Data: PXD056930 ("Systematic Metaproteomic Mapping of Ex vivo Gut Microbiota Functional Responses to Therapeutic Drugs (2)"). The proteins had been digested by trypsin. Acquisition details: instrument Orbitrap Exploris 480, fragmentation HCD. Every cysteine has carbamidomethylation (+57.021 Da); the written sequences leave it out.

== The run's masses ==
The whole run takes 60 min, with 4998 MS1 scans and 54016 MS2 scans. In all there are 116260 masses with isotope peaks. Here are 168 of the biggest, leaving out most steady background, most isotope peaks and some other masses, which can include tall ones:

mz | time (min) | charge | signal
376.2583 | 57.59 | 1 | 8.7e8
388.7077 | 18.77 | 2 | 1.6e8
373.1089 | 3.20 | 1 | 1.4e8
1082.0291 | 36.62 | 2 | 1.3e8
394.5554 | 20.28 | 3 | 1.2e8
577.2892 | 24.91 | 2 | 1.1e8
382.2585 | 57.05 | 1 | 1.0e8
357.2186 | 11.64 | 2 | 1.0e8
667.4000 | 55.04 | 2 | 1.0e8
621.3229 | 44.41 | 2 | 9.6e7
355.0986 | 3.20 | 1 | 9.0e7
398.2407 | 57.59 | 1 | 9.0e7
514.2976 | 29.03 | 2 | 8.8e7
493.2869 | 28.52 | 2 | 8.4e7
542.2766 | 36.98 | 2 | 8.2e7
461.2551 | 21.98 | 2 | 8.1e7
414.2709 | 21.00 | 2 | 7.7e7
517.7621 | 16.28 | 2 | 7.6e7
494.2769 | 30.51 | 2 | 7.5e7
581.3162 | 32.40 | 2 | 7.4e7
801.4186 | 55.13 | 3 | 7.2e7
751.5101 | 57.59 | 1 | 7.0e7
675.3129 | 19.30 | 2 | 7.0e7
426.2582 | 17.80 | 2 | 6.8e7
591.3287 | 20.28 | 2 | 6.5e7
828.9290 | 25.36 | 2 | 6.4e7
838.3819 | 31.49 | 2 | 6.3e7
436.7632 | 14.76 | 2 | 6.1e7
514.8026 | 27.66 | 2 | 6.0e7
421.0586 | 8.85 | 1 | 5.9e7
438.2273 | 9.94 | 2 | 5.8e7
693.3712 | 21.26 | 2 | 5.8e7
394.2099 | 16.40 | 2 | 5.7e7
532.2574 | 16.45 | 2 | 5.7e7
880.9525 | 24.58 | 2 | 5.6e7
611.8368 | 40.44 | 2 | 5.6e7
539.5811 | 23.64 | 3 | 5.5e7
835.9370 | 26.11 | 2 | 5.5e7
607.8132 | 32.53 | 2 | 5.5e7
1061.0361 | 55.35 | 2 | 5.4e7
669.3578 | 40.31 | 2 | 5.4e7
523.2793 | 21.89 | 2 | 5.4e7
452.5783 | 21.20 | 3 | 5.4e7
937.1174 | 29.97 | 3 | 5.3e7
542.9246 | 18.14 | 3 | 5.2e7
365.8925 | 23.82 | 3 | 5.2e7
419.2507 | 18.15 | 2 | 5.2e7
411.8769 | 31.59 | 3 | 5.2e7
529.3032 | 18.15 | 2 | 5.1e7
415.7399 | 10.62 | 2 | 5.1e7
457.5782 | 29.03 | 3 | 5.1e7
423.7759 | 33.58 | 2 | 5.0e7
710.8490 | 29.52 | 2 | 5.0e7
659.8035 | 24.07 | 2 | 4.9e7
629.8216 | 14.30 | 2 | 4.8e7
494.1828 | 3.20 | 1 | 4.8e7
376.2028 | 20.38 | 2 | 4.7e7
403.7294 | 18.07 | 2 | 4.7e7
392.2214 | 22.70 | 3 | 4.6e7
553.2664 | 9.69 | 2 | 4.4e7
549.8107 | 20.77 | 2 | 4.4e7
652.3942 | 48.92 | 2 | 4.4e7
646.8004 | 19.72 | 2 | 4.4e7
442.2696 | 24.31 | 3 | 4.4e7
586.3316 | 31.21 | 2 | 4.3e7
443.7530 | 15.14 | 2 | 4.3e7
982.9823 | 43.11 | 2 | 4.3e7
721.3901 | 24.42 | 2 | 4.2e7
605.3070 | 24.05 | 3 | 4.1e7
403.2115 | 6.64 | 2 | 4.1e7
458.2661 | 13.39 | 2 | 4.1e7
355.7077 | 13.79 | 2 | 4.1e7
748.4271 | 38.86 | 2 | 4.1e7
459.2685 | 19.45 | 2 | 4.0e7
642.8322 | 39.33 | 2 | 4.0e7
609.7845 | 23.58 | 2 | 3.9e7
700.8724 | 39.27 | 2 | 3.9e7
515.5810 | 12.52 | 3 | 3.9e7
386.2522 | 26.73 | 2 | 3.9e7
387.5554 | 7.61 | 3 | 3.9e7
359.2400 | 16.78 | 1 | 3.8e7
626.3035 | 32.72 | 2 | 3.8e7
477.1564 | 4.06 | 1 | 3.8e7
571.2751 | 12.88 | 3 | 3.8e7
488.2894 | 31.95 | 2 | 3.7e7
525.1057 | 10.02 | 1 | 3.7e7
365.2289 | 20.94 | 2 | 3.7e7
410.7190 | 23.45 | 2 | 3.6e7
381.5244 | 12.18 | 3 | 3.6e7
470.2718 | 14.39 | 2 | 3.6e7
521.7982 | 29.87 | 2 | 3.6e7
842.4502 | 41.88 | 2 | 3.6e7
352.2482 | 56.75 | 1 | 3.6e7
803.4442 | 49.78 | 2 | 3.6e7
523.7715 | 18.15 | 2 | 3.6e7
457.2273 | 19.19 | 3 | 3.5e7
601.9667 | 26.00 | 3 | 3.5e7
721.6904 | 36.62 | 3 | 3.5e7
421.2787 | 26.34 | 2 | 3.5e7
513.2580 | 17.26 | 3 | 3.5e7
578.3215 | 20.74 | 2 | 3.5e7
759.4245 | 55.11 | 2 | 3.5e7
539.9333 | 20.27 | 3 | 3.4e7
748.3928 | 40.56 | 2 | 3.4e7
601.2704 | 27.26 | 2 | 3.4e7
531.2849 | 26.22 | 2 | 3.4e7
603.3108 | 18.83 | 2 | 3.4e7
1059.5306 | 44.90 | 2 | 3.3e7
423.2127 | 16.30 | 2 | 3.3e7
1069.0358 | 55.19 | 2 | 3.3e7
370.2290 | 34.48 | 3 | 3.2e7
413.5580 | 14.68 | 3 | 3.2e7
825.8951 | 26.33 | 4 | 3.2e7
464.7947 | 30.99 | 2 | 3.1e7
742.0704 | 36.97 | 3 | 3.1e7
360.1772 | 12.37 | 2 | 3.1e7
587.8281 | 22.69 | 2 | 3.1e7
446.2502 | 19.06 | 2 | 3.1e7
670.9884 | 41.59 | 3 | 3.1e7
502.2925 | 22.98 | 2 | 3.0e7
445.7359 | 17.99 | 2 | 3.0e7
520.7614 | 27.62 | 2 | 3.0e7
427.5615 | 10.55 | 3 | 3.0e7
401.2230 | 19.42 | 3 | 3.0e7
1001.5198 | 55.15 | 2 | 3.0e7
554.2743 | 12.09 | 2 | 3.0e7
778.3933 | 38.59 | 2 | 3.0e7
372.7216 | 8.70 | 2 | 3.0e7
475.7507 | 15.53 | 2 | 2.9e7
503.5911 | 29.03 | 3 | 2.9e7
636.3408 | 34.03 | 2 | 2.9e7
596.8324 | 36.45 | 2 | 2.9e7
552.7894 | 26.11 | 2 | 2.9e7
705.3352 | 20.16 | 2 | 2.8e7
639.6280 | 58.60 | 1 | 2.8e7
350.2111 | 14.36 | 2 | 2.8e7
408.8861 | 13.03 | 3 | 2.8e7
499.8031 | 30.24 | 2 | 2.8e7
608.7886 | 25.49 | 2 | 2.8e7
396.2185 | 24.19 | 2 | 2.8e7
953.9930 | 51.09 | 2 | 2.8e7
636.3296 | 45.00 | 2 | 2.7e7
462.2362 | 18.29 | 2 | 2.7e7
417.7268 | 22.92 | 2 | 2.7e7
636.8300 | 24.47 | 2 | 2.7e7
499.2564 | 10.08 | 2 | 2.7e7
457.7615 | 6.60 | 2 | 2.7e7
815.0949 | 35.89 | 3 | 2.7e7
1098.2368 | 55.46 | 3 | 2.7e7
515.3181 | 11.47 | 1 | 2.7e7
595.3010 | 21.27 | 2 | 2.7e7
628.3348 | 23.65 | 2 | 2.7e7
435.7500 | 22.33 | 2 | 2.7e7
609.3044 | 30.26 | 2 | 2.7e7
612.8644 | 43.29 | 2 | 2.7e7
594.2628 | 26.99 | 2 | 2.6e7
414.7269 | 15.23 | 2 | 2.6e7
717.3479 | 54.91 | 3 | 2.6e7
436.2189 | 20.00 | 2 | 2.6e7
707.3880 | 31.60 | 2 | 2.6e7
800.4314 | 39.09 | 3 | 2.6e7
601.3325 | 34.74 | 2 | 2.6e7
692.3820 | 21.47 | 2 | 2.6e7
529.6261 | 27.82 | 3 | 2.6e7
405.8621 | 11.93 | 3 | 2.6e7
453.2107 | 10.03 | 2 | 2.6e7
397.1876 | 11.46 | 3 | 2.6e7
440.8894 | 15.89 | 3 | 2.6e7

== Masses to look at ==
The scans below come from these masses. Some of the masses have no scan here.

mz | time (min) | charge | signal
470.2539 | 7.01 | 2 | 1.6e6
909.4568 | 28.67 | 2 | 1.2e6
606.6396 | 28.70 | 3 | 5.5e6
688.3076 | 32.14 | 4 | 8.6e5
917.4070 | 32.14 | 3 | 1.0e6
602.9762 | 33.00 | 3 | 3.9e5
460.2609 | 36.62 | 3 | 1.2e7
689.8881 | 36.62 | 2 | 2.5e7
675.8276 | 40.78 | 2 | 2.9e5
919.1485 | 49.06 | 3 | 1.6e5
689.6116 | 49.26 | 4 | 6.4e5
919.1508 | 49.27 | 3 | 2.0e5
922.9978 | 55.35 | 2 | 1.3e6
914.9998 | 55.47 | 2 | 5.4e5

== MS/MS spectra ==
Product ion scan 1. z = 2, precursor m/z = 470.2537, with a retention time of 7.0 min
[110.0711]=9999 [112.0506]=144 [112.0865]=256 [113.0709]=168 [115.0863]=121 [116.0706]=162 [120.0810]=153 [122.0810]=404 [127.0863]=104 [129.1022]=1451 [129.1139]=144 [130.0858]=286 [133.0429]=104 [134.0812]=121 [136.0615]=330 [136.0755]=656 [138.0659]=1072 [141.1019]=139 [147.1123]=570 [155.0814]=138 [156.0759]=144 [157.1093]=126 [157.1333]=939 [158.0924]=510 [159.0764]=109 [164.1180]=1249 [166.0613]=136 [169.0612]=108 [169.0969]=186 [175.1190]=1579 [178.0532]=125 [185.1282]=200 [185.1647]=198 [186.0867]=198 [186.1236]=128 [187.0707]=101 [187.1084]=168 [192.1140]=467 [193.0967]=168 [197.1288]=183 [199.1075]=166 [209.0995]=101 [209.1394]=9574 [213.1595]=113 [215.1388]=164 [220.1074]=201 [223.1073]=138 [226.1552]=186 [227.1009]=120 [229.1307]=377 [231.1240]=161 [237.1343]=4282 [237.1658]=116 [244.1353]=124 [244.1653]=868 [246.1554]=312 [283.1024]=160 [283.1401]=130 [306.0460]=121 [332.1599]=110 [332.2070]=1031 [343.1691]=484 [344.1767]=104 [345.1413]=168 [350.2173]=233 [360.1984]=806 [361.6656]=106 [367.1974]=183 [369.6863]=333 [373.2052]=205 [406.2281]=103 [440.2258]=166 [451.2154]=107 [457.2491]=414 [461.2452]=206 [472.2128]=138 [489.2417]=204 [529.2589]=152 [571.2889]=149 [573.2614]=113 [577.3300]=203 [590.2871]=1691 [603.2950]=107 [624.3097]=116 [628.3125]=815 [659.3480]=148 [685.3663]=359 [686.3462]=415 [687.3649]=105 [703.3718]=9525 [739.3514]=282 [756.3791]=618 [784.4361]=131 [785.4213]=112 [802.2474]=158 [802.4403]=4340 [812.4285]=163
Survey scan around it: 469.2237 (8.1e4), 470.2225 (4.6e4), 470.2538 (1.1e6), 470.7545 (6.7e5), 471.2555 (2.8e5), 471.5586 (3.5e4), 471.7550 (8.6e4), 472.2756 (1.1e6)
Fragment annotation: 175.1190 is y1 +R, 246.1554 is y2 +A, 360.1984 is y3 +N, 489.2417 is y4 +E, 590.2871 is y5 +T, 703.3718 is y6 +L, 802.4403 is y7 +V, 237.1343 is b2 +HV, 350.2173 is b3 +L, 157.1093 is y1-H2O, 158.0924 is y1-NH3, 229.1307 is y2-NH3, 343.1691 is y3-NH3, 472.2128 is y4-NH3, 573.2614 is y5-NH3, 685.3663 is y6-H2O, 686.3462 is y6-NH3, 784.4361 is y7-H2O, 785.4213 is y7-NH3, 332.2070 is b3-H2O, 209.1394 is a2, 461.2452 is parent-H2O++, 185.1647 is internal-VL-CO, 186.0867 is internal-NA, 197.1288 is internal-LT-H2O, 213.1595 is internal-VL, 215.1388 is internal-LT, 345.1413 is internal-TEN, 110.0711 is imm H, 112.0865 is imm R-NH3, 129.1139 is imm R
Best hit: HVLTENAR (confident)

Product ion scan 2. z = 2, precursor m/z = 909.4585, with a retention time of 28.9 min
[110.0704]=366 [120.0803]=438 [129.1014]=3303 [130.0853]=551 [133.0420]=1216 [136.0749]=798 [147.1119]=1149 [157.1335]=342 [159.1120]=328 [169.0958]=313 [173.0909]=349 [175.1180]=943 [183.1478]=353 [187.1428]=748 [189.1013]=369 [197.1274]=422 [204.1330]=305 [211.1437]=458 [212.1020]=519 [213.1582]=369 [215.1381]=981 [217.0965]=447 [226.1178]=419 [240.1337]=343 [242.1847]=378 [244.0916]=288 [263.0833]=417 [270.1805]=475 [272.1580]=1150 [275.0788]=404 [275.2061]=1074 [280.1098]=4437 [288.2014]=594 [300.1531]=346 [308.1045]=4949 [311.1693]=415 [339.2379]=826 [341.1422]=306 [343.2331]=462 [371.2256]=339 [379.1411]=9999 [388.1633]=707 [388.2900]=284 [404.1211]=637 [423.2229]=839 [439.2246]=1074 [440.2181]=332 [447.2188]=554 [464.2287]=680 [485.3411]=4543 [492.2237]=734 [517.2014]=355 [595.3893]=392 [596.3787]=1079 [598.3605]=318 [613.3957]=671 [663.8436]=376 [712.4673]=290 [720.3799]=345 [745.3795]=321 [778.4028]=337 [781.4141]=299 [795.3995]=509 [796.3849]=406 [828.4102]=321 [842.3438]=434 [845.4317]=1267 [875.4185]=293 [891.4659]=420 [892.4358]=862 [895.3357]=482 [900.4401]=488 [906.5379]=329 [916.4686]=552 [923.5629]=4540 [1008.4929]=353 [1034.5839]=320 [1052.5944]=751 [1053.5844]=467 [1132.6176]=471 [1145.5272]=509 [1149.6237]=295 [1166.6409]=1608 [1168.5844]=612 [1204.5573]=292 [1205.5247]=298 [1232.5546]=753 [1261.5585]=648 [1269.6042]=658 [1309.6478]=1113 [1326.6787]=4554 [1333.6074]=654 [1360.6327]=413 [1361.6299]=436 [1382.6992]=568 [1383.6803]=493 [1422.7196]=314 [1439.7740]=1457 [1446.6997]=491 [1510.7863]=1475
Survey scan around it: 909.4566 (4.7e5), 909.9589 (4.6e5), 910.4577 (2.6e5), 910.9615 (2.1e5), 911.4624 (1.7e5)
Fragment annotation: 147.1119 is y1 +K, 275.2061 is y2 +K, 388.2900 is y3 +L, 485.3411 is y4 +P, 613.3957 is y5 +Q, 712.4673 is y6 +V, 923.5629 is y8 +PN, 1052.5944 is y9 +E, 1166.6409 is y10 +N, 1326.6787 is y11 +C, 663.8436 is y11++, 1439.7740 is y12 +I, 720.3799 is y12++, 1510.7863 is y13 +A, 308.1045 is b2 +CF, 379.1411 is b3 +A, 492.2237 is b4 +I, 895.3357 is b7 +CNE, 129.1014 is y1-H2O, 130.0853 is y1-NH3, 596.3787 is y5-NH3, 906.5379 is y8-NH3, 1034.5839 is y9-H2O, 1149.6237 is y10-NH3, 1309.6478 is y11-NH3, 1422.7196 is y12-NH3, 133.0420 is a1, 280.1098 is a2, 464.2287 is a4, 900.4401 is parent-H2O++, 183.1478 is internal-PL-CO, 211.1437 is internal-PL, 212.1020 is internal-PN, 226.1178 is internal-QP, 242.1847 is internal-LK, 244.0916 is internal-NE, 275.0788 is internal-CN, 311.1693 is internal-PNV, 339.2379 is internal-PLK, 341.1422 is internal-NEP, 388.1633 is internal-ICN, 404.1211 is internal-CNE, 439.2246 is internal-PNVQ, 517.2014 is internal-ICNE, 120.0803 is imm F
Best hit: CFAICNEPNVQPLKK (confident)

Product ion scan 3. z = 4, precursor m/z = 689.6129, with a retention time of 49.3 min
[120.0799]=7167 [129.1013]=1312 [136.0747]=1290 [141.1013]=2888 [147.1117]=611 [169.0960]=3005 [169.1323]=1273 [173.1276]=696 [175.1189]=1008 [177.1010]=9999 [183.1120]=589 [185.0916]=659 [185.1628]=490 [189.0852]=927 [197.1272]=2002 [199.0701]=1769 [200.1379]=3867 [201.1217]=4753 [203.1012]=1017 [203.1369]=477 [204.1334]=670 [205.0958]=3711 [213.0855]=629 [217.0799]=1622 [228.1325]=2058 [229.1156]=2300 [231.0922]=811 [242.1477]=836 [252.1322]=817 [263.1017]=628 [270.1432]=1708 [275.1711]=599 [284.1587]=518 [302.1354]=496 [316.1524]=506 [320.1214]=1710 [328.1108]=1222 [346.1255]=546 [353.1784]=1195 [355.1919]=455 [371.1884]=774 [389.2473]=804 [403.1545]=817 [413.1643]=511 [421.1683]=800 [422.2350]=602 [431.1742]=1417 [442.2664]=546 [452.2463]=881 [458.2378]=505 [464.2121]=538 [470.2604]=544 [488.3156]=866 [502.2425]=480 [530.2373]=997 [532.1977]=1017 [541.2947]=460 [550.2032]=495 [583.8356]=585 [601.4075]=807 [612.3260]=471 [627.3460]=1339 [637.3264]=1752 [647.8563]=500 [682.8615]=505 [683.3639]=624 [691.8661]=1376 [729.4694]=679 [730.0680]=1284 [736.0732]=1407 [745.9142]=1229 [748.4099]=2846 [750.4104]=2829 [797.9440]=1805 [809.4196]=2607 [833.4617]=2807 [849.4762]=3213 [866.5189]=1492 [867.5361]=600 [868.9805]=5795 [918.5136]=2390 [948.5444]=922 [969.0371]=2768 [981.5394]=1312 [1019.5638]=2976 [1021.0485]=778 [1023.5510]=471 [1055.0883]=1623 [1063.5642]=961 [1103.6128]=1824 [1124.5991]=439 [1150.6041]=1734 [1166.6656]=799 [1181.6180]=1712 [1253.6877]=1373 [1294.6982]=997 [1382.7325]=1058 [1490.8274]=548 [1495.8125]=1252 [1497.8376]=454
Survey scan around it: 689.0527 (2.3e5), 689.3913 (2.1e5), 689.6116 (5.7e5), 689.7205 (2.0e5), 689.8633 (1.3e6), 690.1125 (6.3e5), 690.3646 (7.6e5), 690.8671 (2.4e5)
Fragment annotation: 175.1189 is y1 +R, 389.2473 is y3 +TL, 488.3156 is y4 +V, 601.4075 is y5 +I, 866.5189 is y7 +HQ, 981.5394 is y8 +D, 1166.6656 is y10 +GK, 583.8356 is y10++, 1253.6877 is y11 +S, 627.3460 is y11++, 1382.7325 is y12 +E, 691.8661 is y12++, 1495.8125 is y13 +L, 748.4099 is y13++, 797.9440 is y14++ +V, 833.4617 is y15++ +A, 868.9805 is y16++ +A, 918.5136 is y17++ +V, 969.0371 is y18++ +T, 1019.5638 is y19++ +T, 1055.0883 is y20++ +A, 1103.6128 is y21++ +P, 736.0732 is y21+++, 205.0958 is b2 +GF, 320.1214 is b3 +D, 421.1683 is b4 +T, 550.2032 is b5 +E, 682.8615 is y12-H2O++, 683.3639 is y12-NH3++, 403.1545 is b4-H2O, 532.1977 is b5-H2O, 177.1010 is a2, 141.1013 is internal-PA-CO, 169.0960 is internal-PA, 173.1276 is internal-TV-CO, 183.1120 is internal-TV-H2O, 185.0916 is internal-TT-H2O, 189.0852 is internal-DT-CO, 199.0701 is internal-DT-H2O, 201.1217 is internal-TV, 203.1012 is internal-TT, 217.0799 is internal-DT, 242.1477 is internal-QI, 252.1322 is internal-PAT-H2O, 263.1017 is internal-FD, 270.1432 is internal-PAT, 371.1884 is internal-PATT, 442.2664 is internal-QIVT, 470.2604 is internal-PATTV, 541.2947 is internal-PATTVA, 120.0799 is imm F
Best hit: GFDTEPATTVAAVLESGKDHQIVTLR (confident)

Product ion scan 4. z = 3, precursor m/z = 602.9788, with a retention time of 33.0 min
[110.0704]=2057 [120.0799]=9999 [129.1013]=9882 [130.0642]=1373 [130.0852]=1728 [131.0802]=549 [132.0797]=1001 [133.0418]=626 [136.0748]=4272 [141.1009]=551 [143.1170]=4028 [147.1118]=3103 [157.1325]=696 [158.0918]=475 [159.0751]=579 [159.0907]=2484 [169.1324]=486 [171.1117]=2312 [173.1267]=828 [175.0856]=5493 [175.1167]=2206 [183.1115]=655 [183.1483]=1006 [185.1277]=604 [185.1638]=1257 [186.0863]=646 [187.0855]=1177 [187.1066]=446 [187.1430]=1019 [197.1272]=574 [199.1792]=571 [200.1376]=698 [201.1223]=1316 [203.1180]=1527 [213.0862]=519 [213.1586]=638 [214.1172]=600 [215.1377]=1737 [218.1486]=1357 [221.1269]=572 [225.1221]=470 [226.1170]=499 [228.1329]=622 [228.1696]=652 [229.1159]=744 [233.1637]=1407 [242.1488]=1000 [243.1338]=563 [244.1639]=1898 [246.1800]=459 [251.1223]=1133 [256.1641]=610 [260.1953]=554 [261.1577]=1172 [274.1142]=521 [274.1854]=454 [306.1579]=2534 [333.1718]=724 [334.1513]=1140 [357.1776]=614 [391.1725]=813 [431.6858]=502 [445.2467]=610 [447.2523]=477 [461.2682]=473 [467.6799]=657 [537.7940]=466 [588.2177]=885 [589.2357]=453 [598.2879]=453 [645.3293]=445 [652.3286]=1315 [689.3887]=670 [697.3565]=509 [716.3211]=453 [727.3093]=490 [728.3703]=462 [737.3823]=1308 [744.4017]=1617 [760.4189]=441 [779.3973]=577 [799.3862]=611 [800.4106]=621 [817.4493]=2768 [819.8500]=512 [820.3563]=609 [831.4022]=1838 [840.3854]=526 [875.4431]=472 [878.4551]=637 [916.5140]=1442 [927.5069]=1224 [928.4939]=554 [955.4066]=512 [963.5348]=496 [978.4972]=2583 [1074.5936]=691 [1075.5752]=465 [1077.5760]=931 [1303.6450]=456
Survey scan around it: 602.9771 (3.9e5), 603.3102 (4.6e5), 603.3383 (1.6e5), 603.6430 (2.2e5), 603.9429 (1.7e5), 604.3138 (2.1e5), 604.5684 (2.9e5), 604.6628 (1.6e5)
Fragment annotation: 147.1118 is y1 +K, 246.1800 is y2 +V, 447.2523 is y4 +NS, 689.3887 is y6 +NK, 760.4189 is y7 +A, 817.4493 is y8 +G, 916.5140 is y9 +V, 1074.5936 is y11 +GT, 537.7940 is y11++, 1303.6450 is y14 +GGD, 652.3286 is y14++, 737.3823 is y16++ +GL, 334.1513 is b2 +FW, 391.1725 is b3 +G, 129.1013 is y1-H2O, 130.0852 is y1-NH3, 228.1696 is y2-H2O, 800.4106 is y8-NH3, 728.3703 is y16-H2O++, 306.1579 is a2, 228.1329 is internal-GLG, 120.0799 is imm F, 159.0907 is imm W
Best hit: FWGLGGDGTVGANKNSVK (confident)

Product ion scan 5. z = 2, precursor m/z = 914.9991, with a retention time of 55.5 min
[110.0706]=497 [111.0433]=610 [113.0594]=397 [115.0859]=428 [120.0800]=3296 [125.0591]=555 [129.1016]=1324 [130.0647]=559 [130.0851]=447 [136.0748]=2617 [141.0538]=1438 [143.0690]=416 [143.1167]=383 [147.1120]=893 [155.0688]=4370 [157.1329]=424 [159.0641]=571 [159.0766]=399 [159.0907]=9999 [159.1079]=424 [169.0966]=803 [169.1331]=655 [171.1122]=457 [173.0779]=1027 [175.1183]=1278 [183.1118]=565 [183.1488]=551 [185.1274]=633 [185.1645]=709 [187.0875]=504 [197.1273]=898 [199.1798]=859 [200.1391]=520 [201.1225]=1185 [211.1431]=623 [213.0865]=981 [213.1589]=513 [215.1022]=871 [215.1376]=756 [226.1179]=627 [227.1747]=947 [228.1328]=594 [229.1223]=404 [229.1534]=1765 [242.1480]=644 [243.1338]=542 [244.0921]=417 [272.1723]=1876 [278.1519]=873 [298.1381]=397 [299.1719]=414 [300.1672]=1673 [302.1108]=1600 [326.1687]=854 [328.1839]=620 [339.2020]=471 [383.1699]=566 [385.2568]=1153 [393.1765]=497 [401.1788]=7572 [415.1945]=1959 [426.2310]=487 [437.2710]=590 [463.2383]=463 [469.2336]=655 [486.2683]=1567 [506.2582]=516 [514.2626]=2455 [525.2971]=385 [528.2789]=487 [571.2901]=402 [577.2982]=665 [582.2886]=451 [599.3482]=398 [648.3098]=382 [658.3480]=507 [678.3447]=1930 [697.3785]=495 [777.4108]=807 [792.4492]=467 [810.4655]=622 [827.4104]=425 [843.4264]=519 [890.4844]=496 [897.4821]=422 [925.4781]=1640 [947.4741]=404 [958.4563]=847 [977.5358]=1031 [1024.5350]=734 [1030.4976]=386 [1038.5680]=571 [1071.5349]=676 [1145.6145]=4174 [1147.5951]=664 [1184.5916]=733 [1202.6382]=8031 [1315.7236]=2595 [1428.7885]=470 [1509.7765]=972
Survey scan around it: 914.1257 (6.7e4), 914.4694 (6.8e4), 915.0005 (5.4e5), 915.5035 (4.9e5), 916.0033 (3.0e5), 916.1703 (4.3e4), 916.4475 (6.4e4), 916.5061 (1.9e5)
Fragment annotation: 147.1120 is y1 +K, 278.1519 is y2 +M, 393.1765 is y3 +D, 506.2582 is y4 +L, 577.2982 is y5 +A, 678.3447 is y6 +T, 777.4108 is y7 +V, 890.4844 is y8 +L, 977.5358 is y9 +S, 1145.6145 is y11 +PA, 1202.6382 is y12 +G, 1315.7236 is y13 +I, 1428.7885 is y14 +L, 215.1022 is b2 +VD, 401.1788 is b3 +W, 514.2626 is b4 +L, 129.1016 is y1-H2O, 130.0851 is y1-NH3, 383.1699 is b3-H2O, 486.2683 is a4, 143.1167 is internal-IG-CO, 157.1329 is internal-AL-CO, 159.0766 is internal-AS, 169.0966 is internal-PA, 171.1122 is internal-IG, 183.1118 is internal-SL-H2O, 185.1274 is internal-AL, 185.1645 is internal-LV-CO, 199.1798 is internal-LI-CO, 201.1225 is internal-SL, 213.1589 is internal-LV, 226.1179 is internal-GPA, 227.1747 is internal-LI, 272.1723 is internal-WL-CO, 300.1672 is internal-WL, 302.1108 is internal-DW, 339.2020 is internal-IGPA, 415.1945 is internal-DWL, 528.2789 is internal-DWLI, 159.0907 is imm W
Best hit: VDWLIGPASLVTALDMK (confident)

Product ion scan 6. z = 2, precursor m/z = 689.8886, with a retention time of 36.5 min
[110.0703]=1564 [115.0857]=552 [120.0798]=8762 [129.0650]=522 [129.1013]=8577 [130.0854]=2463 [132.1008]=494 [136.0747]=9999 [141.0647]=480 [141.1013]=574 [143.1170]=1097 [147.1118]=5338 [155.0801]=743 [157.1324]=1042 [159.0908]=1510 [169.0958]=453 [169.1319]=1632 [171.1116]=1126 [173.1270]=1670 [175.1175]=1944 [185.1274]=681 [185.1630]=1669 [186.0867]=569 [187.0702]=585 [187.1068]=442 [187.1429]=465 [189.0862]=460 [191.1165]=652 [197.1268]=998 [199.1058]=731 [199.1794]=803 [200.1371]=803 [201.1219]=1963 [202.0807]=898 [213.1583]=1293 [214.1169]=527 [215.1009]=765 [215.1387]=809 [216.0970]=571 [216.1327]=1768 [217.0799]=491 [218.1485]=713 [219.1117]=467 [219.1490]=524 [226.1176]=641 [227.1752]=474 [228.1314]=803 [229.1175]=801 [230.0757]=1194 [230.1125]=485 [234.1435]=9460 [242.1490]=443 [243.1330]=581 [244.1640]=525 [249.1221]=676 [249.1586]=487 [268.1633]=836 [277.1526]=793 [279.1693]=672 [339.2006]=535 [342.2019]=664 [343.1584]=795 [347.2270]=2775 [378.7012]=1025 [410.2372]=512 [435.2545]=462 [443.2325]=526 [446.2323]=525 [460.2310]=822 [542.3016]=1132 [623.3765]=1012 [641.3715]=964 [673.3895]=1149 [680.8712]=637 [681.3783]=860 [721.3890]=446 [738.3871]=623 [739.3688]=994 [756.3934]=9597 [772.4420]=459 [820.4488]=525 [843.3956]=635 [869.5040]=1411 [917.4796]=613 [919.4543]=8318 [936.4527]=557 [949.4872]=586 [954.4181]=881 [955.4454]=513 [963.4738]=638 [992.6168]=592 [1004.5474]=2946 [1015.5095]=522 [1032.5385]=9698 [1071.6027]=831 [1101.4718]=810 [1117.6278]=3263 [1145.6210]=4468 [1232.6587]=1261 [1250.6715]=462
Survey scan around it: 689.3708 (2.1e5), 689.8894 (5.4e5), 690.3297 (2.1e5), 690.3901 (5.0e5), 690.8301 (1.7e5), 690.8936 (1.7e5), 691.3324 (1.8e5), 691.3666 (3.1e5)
Fragment annotation: 147.1118 is y1 +K, 234.1435 is y2 +S, 347.2270 is y3 +I, 623.3765 is y5 +YL, 443.2325 is b4, 542.3016 is b5 +V, 641.3715 is b6 +V, 756.3934 is b7 +D, 378.7012 is b7++, 919.4543 is b8 +Y, 460.2310 is b8++, 1032.5385 is b9 +L, 1145.6210 is b10 +I, 1232.6587 is b11 +S, 129.1013 is y1-H2O, 130.0854 is y1-NH3, 216.1327 is y2-H2O, 820.4488 is y7-NH3, 410.2372 is y7-H2O++, 738.3871 is b7-H2O, 739.3688 is b7-NH3, 1015.5095 is b9-NH3, 1004.5474 is a9, 1117.6278 is a10, 680.8712 is parent-H2O++, 681.3783 is parent-NH3++, 169.0958 is internal-SV-H2O, 173.1270 is internal-IS-CO, 187.1068 is internal-SV, 199.1794 is internal-LI-CO, 201.1219 is internal-IS, 215.1009 is internal-VD, 216.0970 is internal-QS, 227.1752 is internal-LI, 249.1586 is internal-YL-CO, 277.1526 is internal-YL, 136.0747 is imm Y
Best hit: RAQSVVDYLISK (probable)

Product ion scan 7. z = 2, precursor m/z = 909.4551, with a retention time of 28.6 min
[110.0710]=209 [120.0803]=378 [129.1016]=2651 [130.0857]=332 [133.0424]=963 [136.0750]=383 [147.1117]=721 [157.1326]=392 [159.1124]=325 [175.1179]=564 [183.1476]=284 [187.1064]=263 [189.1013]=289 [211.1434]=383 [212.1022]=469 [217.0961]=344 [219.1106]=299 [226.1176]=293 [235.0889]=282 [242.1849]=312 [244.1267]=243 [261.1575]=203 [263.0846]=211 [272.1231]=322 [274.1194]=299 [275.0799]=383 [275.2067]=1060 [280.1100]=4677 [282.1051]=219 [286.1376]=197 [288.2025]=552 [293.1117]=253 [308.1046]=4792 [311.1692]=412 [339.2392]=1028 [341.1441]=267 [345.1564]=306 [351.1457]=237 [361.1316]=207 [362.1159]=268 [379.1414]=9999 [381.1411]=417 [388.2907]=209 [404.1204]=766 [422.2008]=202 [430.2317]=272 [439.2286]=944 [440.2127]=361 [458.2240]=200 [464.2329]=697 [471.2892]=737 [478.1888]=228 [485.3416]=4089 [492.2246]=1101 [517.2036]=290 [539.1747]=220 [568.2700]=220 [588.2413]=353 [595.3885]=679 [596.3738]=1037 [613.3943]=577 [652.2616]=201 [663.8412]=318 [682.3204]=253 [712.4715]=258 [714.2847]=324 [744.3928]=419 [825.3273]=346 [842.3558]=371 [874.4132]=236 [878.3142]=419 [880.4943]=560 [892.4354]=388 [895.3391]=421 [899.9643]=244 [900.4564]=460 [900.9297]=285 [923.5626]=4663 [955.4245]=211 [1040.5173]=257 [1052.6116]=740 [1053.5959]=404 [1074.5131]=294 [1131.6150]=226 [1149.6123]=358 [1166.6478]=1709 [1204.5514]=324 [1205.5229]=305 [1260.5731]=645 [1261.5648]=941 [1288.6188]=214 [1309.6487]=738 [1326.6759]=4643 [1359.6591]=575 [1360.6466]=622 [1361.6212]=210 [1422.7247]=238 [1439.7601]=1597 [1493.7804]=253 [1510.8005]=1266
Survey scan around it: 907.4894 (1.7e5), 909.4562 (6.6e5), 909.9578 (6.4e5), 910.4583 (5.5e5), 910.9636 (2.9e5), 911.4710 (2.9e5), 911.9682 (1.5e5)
Same precursor as scan 2 and at about the same time. Recurring here: scan 2's y6, y8, y9, y10, y11, y11++, y12 and y13.
Fragment annotation: 147.1117 is y1 +K, 275.2067 is y2 +K, 388.2907 is y3 +L, 485.3416 is y4 +P, 613.3943 is y5 +Q, 712.4715 is y6 +V, 923.5626 is y8 +PN, 1052.6116 is y9 +E, 1166.6478 is y10 +N, 1326.6759 is y11 +C, 663.8412 is y11++, 1439.7601 is y12 +I, 1510.8005 is y13 +A, 308.1046 is b2 +CF, 379.1414 is b3 +A, 492.2246 is b4 +I, 895.3391 is b7 +CNE, 129.1016 is y1-H2O, 130.0857 is y1-NH3, 596.3738 is y5-NH3, 1149.6123 is y10-NH3, 1309.6487 is y11-NH3, 1422.7247 is y12-NH3, 1493.7804 is y13-NH3, 361.1316 is b3-H2O, 878.3142 is b7-NH3, 133.0424 is a1, 280.1100 is a2, 351.1457 is a3, 464.2329 is a4, 900.9297 is parent-NH3++, 183.1476 is internal-PL-CO, 211.1434 is internal-PL, 212.1022 is internal-PN, 219.1106 is internal-FA, 226.1176 is internal-QP, 242.1849 is internal-LK, 274.1194 is internal-IC, 275.0799 is internal-CN, 311.1692 is internal-PNV, 339.2392 is internal-PLK, 341.1441 is internal-NEP, 345.1564 is internal-AIC, 404.1204 is internal-CNE, 439.2286 is internal-PNVQ, 440.2127 is internal-EPNV, 517.2036 is internal-ICNE, 120.0803 is imm F
Best hit: CFAICNEPNVQPLKK (confident)

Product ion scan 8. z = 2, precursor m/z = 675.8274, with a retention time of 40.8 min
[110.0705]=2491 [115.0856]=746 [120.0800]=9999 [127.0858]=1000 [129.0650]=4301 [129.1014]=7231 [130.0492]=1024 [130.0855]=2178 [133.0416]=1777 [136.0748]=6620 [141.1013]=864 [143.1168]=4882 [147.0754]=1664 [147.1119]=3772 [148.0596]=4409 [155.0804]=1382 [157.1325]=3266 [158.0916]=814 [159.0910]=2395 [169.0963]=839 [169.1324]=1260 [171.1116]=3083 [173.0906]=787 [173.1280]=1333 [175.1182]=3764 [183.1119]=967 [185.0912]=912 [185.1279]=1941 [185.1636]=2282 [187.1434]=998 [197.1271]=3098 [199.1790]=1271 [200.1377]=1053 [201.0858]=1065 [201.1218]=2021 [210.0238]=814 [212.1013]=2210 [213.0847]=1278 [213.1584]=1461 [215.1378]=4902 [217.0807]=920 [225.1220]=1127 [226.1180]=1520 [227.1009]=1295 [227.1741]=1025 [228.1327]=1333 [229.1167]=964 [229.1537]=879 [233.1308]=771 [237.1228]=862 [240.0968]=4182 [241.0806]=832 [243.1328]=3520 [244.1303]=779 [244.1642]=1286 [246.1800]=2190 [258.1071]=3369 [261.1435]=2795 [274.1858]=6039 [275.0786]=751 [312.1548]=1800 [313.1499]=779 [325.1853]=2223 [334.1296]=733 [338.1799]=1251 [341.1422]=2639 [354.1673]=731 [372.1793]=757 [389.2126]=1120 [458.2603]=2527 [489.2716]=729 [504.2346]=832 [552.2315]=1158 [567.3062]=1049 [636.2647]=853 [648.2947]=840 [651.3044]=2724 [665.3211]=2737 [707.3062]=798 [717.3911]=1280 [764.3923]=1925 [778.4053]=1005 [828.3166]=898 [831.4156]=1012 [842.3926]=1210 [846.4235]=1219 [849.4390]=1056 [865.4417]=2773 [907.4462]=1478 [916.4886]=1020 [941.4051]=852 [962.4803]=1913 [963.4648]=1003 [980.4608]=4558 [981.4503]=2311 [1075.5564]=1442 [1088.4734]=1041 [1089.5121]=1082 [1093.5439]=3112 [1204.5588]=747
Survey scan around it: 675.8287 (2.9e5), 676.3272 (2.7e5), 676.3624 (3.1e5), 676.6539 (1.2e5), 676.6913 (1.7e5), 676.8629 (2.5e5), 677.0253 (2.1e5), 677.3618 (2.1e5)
Fragment annotation: 175.1182 is y1 +R, 274.1858 is y2 +V, 389.2126 is y3 +D, 504.2346 is y4 +D, 651.3044 is y5 +F, 764.3923 is y6 +L, 865.4417 is y7 +T, 980.4608 is y8 +D, 1093.5439 is y9 +I, 258.1071 is b2 +EQ, 158.0916 is y1-NH3, 372.1793 is y3-NH3, 240.0968 is b2-H2O, 241.0806 is b2-NH3, 354.1673 is b3-NH3, 120.0800 is imm F
Best hit: EQIDTLFDDVR (confident)

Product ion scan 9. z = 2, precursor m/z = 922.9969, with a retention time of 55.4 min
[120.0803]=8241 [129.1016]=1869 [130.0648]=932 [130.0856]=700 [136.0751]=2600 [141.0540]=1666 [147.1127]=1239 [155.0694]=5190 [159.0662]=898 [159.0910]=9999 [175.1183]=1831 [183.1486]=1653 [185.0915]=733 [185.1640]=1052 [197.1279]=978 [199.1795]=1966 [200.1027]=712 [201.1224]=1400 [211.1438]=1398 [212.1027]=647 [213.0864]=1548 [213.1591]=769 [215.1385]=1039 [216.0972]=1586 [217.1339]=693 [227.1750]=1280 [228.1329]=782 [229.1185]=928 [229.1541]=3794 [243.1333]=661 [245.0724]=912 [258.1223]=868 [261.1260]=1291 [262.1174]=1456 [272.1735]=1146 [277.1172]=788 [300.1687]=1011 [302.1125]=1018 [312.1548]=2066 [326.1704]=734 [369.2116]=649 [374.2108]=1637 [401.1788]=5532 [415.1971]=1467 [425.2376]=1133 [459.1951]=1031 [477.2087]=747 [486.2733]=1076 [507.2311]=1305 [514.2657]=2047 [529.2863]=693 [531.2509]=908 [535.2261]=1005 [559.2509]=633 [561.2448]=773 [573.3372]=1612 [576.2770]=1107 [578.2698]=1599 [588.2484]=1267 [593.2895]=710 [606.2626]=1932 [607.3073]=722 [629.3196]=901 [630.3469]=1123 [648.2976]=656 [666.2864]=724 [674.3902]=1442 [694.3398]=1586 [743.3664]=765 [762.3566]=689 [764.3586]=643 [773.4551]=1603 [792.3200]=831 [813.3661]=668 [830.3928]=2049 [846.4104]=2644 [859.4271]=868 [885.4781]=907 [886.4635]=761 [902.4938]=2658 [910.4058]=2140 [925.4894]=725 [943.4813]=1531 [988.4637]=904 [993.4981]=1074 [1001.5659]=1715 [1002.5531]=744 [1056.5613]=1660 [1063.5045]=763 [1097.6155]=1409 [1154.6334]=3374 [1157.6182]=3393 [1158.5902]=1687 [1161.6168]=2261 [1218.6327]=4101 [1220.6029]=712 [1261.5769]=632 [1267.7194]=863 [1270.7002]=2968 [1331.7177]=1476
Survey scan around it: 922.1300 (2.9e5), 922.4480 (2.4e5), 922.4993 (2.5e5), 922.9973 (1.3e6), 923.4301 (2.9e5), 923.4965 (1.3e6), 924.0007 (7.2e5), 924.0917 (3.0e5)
Relative to scan 5, the neutral mass is about 16.00 Da heavier. The peaks in common include that scan's b3, b4 and y1. Shifted by that mass: that scan's y5 to 593.2895, y6 to 694.3398, y11 to 1161.6168, y12 to 1218.6327, y13 to 1331.7177.
Fragment annotation: 147.1127 is y1 +K, 593.2895 is y5, 694.3398 is y6 +T, 1161.6168 is y11, 1218.6327 is y12 +G, 1331.7177 is y13 +I, 401.1788 is b3 +VDW, 514.2657 is b4 +L, 129.1016 is y1-H2O, 130.0856 is y1-NH3, 277.1172 is y2-NH3, 576.2770 is y5-NH3, 630.3469 is y6-CH4SO, 1097.6155 is y11-CH4SO, 1154.6334 is y12-CH4SO, 1267.7194 is y13-CH4SO, 369.2116 is internal-PASL, 415.1971 is internal-DWL, 159.0910 is imm W
Best hit: VDWLIGPASLVTALDM(ox)K (probable)

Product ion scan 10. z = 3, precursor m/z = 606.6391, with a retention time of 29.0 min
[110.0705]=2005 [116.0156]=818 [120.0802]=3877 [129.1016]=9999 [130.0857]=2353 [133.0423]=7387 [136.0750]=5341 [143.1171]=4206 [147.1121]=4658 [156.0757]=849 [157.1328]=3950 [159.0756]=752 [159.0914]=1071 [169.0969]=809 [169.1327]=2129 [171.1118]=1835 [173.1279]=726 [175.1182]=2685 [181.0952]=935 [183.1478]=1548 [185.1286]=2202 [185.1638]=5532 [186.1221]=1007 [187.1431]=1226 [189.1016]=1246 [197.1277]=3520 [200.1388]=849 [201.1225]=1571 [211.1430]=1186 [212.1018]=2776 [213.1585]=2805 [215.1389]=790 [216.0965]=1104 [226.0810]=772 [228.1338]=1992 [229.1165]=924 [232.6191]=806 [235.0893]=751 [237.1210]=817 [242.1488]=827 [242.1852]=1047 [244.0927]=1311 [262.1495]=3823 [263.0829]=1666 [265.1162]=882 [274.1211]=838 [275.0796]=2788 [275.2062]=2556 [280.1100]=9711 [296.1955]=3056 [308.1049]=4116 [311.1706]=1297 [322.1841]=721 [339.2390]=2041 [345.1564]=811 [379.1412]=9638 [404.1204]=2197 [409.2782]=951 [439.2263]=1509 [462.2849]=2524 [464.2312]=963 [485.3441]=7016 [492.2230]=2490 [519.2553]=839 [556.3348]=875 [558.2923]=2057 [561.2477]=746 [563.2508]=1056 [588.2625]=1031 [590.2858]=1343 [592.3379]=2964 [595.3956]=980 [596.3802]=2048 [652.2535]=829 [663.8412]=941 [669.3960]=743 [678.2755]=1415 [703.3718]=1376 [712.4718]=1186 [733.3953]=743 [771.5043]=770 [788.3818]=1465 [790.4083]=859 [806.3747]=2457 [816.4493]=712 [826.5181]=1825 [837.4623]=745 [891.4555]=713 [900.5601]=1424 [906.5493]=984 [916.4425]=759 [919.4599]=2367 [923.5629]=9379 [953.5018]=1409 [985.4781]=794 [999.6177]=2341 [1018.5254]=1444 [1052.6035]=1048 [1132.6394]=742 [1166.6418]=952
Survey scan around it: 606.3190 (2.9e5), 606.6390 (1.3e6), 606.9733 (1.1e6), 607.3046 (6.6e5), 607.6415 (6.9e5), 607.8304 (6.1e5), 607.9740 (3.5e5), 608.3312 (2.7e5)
The same neutral mass as scan 7, at another charge and at about the same time. Recurring here: scan 7's y1, y2, y4, y6, y8, y9, y10 and y11++.
Fragment annotation: 147.1121 is y1 +K, 275.2062 is y2 +K, 485.3441 is y4 +PL, 712.4718 is y6 +VQ, 826.5181 is y7 +N, 923.5629 is y8 +P, 462.2849 is y8++, 1052.6035 is y9 +E, 1166.6418 is y10 +N, 663.8412 is y11++ +C, 308.1049 is b2 +CF, 379.1412 is b3 +A, 492.2230 is b4 +I, 652.2535 is b5 +C, 129.1016 is y1-H2O, 130.0857 is y1-NH3, 133.0423 is a1, 280.1100 is a2, 464.2312 is a4, 311.1706 is internal-PNV, 339.2390 is internal-PLK, 345.1564 is internal-AIC, 404.1204 is internal-CNE, 439.2263 is internal-PNVQ, 120.0802 is imm F
Best hit: CFAICNEPNVQPLKK (confident)

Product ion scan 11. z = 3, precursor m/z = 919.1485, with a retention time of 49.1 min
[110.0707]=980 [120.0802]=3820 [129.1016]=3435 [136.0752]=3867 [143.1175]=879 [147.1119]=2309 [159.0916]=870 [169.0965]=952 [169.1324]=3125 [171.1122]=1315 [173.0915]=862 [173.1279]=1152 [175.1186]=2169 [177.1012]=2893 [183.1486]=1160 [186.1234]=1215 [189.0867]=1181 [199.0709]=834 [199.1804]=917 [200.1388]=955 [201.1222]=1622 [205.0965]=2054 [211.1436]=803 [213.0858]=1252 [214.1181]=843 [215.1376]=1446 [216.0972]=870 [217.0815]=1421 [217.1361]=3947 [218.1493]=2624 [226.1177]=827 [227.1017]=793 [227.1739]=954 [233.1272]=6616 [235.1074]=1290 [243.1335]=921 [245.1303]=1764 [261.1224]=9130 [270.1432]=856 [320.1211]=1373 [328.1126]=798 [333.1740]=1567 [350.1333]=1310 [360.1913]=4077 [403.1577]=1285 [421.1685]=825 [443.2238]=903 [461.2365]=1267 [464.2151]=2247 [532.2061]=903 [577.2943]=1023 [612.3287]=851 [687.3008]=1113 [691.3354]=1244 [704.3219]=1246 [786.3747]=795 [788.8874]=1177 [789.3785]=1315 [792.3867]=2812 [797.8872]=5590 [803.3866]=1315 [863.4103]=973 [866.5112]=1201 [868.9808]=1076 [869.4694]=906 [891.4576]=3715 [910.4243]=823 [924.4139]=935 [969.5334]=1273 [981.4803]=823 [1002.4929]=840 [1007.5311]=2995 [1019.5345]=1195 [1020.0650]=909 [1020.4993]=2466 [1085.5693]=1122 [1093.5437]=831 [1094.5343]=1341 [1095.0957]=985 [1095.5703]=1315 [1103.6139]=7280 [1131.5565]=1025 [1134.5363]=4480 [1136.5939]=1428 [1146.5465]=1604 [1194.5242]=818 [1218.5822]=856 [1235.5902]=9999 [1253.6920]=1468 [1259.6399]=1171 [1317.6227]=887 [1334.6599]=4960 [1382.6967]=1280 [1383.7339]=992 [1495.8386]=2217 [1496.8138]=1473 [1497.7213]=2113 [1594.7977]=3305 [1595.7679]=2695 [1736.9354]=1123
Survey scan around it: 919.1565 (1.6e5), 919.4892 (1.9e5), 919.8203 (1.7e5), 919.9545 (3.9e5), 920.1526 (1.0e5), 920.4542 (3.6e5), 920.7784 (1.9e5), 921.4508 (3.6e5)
The same neutral mass as scan 3, at another charge and at about the same time. Recurring here: that scan's b3, b4, y1, y7, y11, y13, y16++ and y21++.
Fragment annotation: 175.1186 is y1 +R, 866.5112 is y7, 1253.6920 is y11, 1495.8386 is y13 +LE, 1736.9354 is y16 +AAV, 868.9808 is y16++, 1103.6139 is y21++, 205.0965 is b2 +GF, 320.1211 is b3 +D, 421.1685 is b4 +T, 186.1234 is y3-H2O++, 1095.0957 is y21-NH3++, 403.1577 is b4-H2O, 532.2061 is b5-H2O, 177.1012 is a2, 110.0707 is imm H, 120.0802 is imm F
Best hit: GFDTEPATTVAAVLESGKDHQIVTLR (probable)

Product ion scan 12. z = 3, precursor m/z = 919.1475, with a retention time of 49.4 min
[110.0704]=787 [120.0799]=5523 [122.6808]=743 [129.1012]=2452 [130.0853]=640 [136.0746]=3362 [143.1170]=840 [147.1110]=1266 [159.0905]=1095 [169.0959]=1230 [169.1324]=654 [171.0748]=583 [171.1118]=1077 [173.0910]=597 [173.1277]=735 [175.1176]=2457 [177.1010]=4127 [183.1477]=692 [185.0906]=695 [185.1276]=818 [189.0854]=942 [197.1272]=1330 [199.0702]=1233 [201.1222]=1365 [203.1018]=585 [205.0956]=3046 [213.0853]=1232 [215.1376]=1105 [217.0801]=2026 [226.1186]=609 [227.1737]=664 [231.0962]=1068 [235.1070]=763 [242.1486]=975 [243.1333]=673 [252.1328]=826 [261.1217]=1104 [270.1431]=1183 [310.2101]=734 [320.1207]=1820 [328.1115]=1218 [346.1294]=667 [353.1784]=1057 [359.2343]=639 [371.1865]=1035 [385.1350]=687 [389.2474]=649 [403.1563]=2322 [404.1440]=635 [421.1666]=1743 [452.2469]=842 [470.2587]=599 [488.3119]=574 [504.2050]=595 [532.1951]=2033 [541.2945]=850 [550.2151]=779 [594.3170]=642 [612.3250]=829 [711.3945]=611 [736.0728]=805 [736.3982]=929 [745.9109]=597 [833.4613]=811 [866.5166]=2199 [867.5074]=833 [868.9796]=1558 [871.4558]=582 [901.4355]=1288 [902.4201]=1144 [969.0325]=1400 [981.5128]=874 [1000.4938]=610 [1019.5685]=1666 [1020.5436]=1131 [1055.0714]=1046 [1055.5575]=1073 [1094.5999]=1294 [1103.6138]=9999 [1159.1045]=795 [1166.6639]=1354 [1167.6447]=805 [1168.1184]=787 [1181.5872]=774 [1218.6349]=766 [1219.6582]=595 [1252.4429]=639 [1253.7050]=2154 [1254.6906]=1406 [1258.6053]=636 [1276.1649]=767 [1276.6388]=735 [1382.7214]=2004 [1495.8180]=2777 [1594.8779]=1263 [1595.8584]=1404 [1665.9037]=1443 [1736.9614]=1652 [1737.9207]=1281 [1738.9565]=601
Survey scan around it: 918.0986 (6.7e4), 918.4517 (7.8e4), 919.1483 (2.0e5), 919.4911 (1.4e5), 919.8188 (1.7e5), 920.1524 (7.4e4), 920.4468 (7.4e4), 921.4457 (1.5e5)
Same neutral mass as scan 3, in a different charge state and at about the same time. Recurring here: scan 3's y12, y13, y15++, y16++, y18++, y19++, y20++ and y21++.
Fragment annotation: 175.1176 is y1 +R, 389.2474 is y3 +TL, 488.3119 is y4 +V, 866.5166 is y7 +HQI, 1166.6639 is y10 +GKD, 1253.7050 is y11 +S, 1382.7214 is y12 +E, 1495.8180 is y13 +L, 1594.8779 is y14 +V, 1665.9037 is y15 +A, 833.4613 is y15++, 1736.9614 is y16 +A, 868.9796 is y16++, 969.0325 is y18++ +TV, 1019.5685 is y19++ +T, 1055.0714 is y20++ +A, 1103.6138 is y21++ +P, 1168.1184 is y22++ +E, 1218.6349 is y23++ +T, 1276.1649 is y24++ +D, 205.0956 is b2 +GF, 320.1207 is b3 +D, 421.1666 is b4 +T, 550.2151 is b5 +E, 1094.5999 is y21-H2O++, 1159.1045 is y22-H2O++, 403.1563 is b4-H2O, 532.1951 is b5-H2O, 177.1010 is a2, 143.1170 is internal-VA-CO, 169.0959 is internal-PA, 171.1118 is internal-VA, 173.0910 is internal-AT, 173.1277 is internal-TV-CO, 185.0906 is internal-TT-H2O, 189.0854 is internal-DT-CO, 197.1272 is internal-TL-H2O, 199.0702 is internal-DT-H2O, 201.1222 is internal-TV, 203.1018 is internal-TT, 213.0853 is internal-TE-H2O, 215.1376 is internal-TL, 217.0801 is internal-DT, 231.0962 is internal-TE, 242.1486 is internal-QI, 243.1333 is internal-LE, 252.1328 is internal-PAT-H2O, 270.1431 is internal-PAT, 371.1865 is internal-PATT, 470.2587 is internal-PATTV, 541.2945 is internal-PATTVA, 110.0704 is imm H, 120.0799 is imm F
Best hit: GFDTEPATTVAAVLESGKDHQIVTLR (confident)

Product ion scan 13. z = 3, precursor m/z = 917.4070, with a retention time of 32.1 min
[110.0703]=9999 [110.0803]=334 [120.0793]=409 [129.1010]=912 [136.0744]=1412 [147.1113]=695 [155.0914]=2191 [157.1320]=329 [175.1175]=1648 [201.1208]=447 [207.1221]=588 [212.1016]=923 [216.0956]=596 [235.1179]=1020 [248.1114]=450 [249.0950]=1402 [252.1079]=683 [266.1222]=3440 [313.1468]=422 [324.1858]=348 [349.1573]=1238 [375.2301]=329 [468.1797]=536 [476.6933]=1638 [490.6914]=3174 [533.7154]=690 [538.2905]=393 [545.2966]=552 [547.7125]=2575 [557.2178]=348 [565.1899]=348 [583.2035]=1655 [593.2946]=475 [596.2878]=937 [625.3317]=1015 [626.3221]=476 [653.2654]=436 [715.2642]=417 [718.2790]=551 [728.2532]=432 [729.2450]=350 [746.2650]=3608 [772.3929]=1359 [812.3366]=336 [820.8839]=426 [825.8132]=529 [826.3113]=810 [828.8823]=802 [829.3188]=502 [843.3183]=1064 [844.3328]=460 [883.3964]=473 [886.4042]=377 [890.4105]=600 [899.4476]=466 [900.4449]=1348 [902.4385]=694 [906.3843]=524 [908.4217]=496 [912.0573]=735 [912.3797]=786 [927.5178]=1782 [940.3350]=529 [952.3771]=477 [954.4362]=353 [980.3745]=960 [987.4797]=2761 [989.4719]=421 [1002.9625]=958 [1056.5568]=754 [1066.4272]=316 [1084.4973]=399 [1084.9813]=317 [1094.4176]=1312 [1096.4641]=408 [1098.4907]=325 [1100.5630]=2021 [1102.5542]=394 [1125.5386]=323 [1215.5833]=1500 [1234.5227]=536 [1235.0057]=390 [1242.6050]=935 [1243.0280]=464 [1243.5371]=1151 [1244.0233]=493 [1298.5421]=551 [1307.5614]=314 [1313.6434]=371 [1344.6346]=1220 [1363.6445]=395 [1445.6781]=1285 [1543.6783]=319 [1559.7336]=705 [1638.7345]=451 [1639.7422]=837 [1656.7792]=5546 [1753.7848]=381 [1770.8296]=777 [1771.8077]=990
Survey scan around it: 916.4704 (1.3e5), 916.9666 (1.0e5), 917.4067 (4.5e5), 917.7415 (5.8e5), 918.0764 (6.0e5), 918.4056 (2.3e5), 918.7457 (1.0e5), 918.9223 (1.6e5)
Fragment annotation: 175.1175 is y1 +R, 375.2301 is y3 +TV, 538.2905 is y4 +Y, 625.3317 is y5 +S, 772.3929 is y6 +F, 900.4449 is y7 +Q, 987.4797 is y8 +S, 1100.5630 is y9 +L, 1215.5833 is y10 +D, 1344.6346 is y11 +E, 1445.6781 is y12 +T, 1559.7336 is y13 +N, 1656.7792 is y14 +P, 828.8823 is y14++, 1770.8296 is y15 +N, 954.4362 is y16++ +H, 1002.9625 is y17++ +P, 1084.4973 is y18++ +Y, 1243.0280 is y21++ +SDD, 266.1222 is b2 +HQ, 468.1797 is b4 +SD, 583.2035 is b5 +D, 746.2650 is b6 +Y, 843.3183 is b7 +P, 980.3745 is b8 +H, 490.6914 is b8++, 1094.4176 is b9 +N, 547.7125 is b9++, 653.2654 is b11++ +PN, 825.8132 is b14++ +TED, 1639.7422 is y14-NH3, 1753.7848 is y15-NH3, 1234.5227 is y21-NH3++, 1298.5421 is y22-NH3++, 248.1114 is b2-H2O, 249.0950 is b2-NH3, 565.1899 is b5-H2O, 728.2532 is b6-H2O, 729.2450 is b6-NH3, 952.3771 is a8, 1066.4272 is a9, 201.1208 is internal-LS, 207.1221 is internal-PH-CO, 212.1016 is internal-NP, 216.0956 is internal-QS, 235.1179 is internal-PH, 252.1079 is internal-HN, 313.1468 is internal-PNT, 349.1573 is internal-PHN, 557.2178 is internal-PNTED, 110.0703 is imm H, 120.0793 is imm F, 136.0744 is imm Y, 826.3113 is b14++ 13C, 1243.5371 is y21++ 13C
Best hit: HQSDDYPHNPNTEDLSQFSYTVR (confident)

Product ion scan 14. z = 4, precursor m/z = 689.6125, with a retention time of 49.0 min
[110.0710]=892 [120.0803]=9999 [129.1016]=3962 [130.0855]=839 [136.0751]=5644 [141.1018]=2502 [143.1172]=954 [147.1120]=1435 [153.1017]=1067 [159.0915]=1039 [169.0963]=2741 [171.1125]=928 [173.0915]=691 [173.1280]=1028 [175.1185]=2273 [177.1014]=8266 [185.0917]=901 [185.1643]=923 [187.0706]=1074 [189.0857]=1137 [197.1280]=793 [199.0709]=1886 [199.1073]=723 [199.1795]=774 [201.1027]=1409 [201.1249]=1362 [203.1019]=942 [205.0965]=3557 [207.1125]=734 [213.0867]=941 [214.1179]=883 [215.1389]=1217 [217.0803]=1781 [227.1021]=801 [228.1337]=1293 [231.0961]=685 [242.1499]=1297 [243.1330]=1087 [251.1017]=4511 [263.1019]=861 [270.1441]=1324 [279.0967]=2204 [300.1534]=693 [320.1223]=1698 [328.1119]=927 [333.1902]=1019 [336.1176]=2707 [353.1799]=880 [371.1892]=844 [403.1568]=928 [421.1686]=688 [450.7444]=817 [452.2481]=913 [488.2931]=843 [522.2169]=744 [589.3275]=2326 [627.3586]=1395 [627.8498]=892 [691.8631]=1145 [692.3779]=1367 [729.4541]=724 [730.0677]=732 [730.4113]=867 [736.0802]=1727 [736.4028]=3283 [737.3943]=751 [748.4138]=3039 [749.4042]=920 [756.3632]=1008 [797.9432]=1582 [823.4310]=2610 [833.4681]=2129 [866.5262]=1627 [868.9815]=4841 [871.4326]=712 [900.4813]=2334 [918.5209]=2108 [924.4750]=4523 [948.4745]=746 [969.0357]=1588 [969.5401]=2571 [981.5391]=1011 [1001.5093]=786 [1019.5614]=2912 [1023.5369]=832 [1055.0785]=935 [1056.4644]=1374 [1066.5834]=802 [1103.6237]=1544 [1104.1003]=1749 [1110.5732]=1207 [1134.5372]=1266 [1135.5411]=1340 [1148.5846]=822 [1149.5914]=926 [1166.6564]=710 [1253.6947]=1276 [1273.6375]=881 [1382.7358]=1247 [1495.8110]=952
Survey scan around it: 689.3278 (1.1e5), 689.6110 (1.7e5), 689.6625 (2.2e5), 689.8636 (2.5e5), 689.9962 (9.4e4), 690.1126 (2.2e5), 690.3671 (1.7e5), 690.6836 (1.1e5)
Same neutral mass as scan 12, in a different charge state and at about the same time. The peaks in common include scan 12's y12, y13, y15++, y16++, y18++, y19++, y20++ and y21++.
Fragment annotation: 175.1185 is y1 +R, 729.4541 is y6, 866.5262 is y7 +H, 981.5391 is y8 +D, 1166.6564 is y10 +GK, 1253.6947 is y11 +S, 627.3586 is y11++, 1382.7358 is y12 +E, 691.8631 is y12++, 1495.8110 is y13 +L, 748.4138 is y13++, 797.9432 is y14++ +V, 833.4681 is y15++ +A, 868.9815 is y16++ +A, 918.5209 is y17++ +V, 969.0357 is y18++ +T, 1019.5614 is y19++ +T, 1055.0785 is y20++ +A, 1103.6237 is y21++ +P, 736.0802 is y21+++, 205.0965 is b2 +GF, 320.1223 is b3 +D, 421.1686 is b4 +T, 403.1568 is b4-H2O, 177.1014 is a2, 242.1499 is internal-VAA, 270.1441 is internal-PAT, 371.1892 is internal-PATT, 110.0710 is imm H, 120.0803 is imm F, 969.5401 is y18++ 13C
Best hit: GFDTEPATTVAAVLESGKDHQIVTLR (confident)
Probable co-eluting peptide: DYGVGSDVYSVTSFTELAR, 3+, precursor 689.33. Ions: 279.0967 is b2, 336.1176 is b3, 589.3275 is y5, 823.4310 is y7, 924.4750 is y8, 1023.5369 is y9, 1110.5732 is y10, 1273.6375 is y11

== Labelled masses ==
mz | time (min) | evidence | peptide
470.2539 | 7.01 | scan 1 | HVLTENAR
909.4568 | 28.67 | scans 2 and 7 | CFAICNEPNVQPLKK
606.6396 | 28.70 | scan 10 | CFAICNEPNVQPLKK
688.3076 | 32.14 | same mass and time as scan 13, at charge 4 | HQSDDYPHNPNTEDLSQFSYTVR
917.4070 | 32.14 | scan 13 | HQSDDYPHNPNTEDLSQFSYTVR
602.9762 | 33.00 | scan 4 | FWGLGGDGTVGANKNSVK
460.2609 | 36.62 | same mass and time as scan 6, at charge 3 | RAQSVVDYLISK
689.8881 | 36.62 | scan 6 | RAQSVVDYLISK
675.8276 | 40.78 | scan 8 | EQIDTLFDDVR
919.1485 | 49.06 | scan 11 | GFDTEPATTVAAVLESGKDHQIVTLR
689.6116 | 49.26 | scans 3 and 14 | GFDTEPATTVAAVLESGKDHQIVTLR
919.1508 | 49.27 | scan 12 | GFDTEPATTVAAVLESGKDHQIVTLR
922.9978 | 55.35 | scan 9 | VDWLIGPASLVTALDM(ox)K
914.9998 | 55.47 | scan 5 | VDWLIGPASLVTALDMK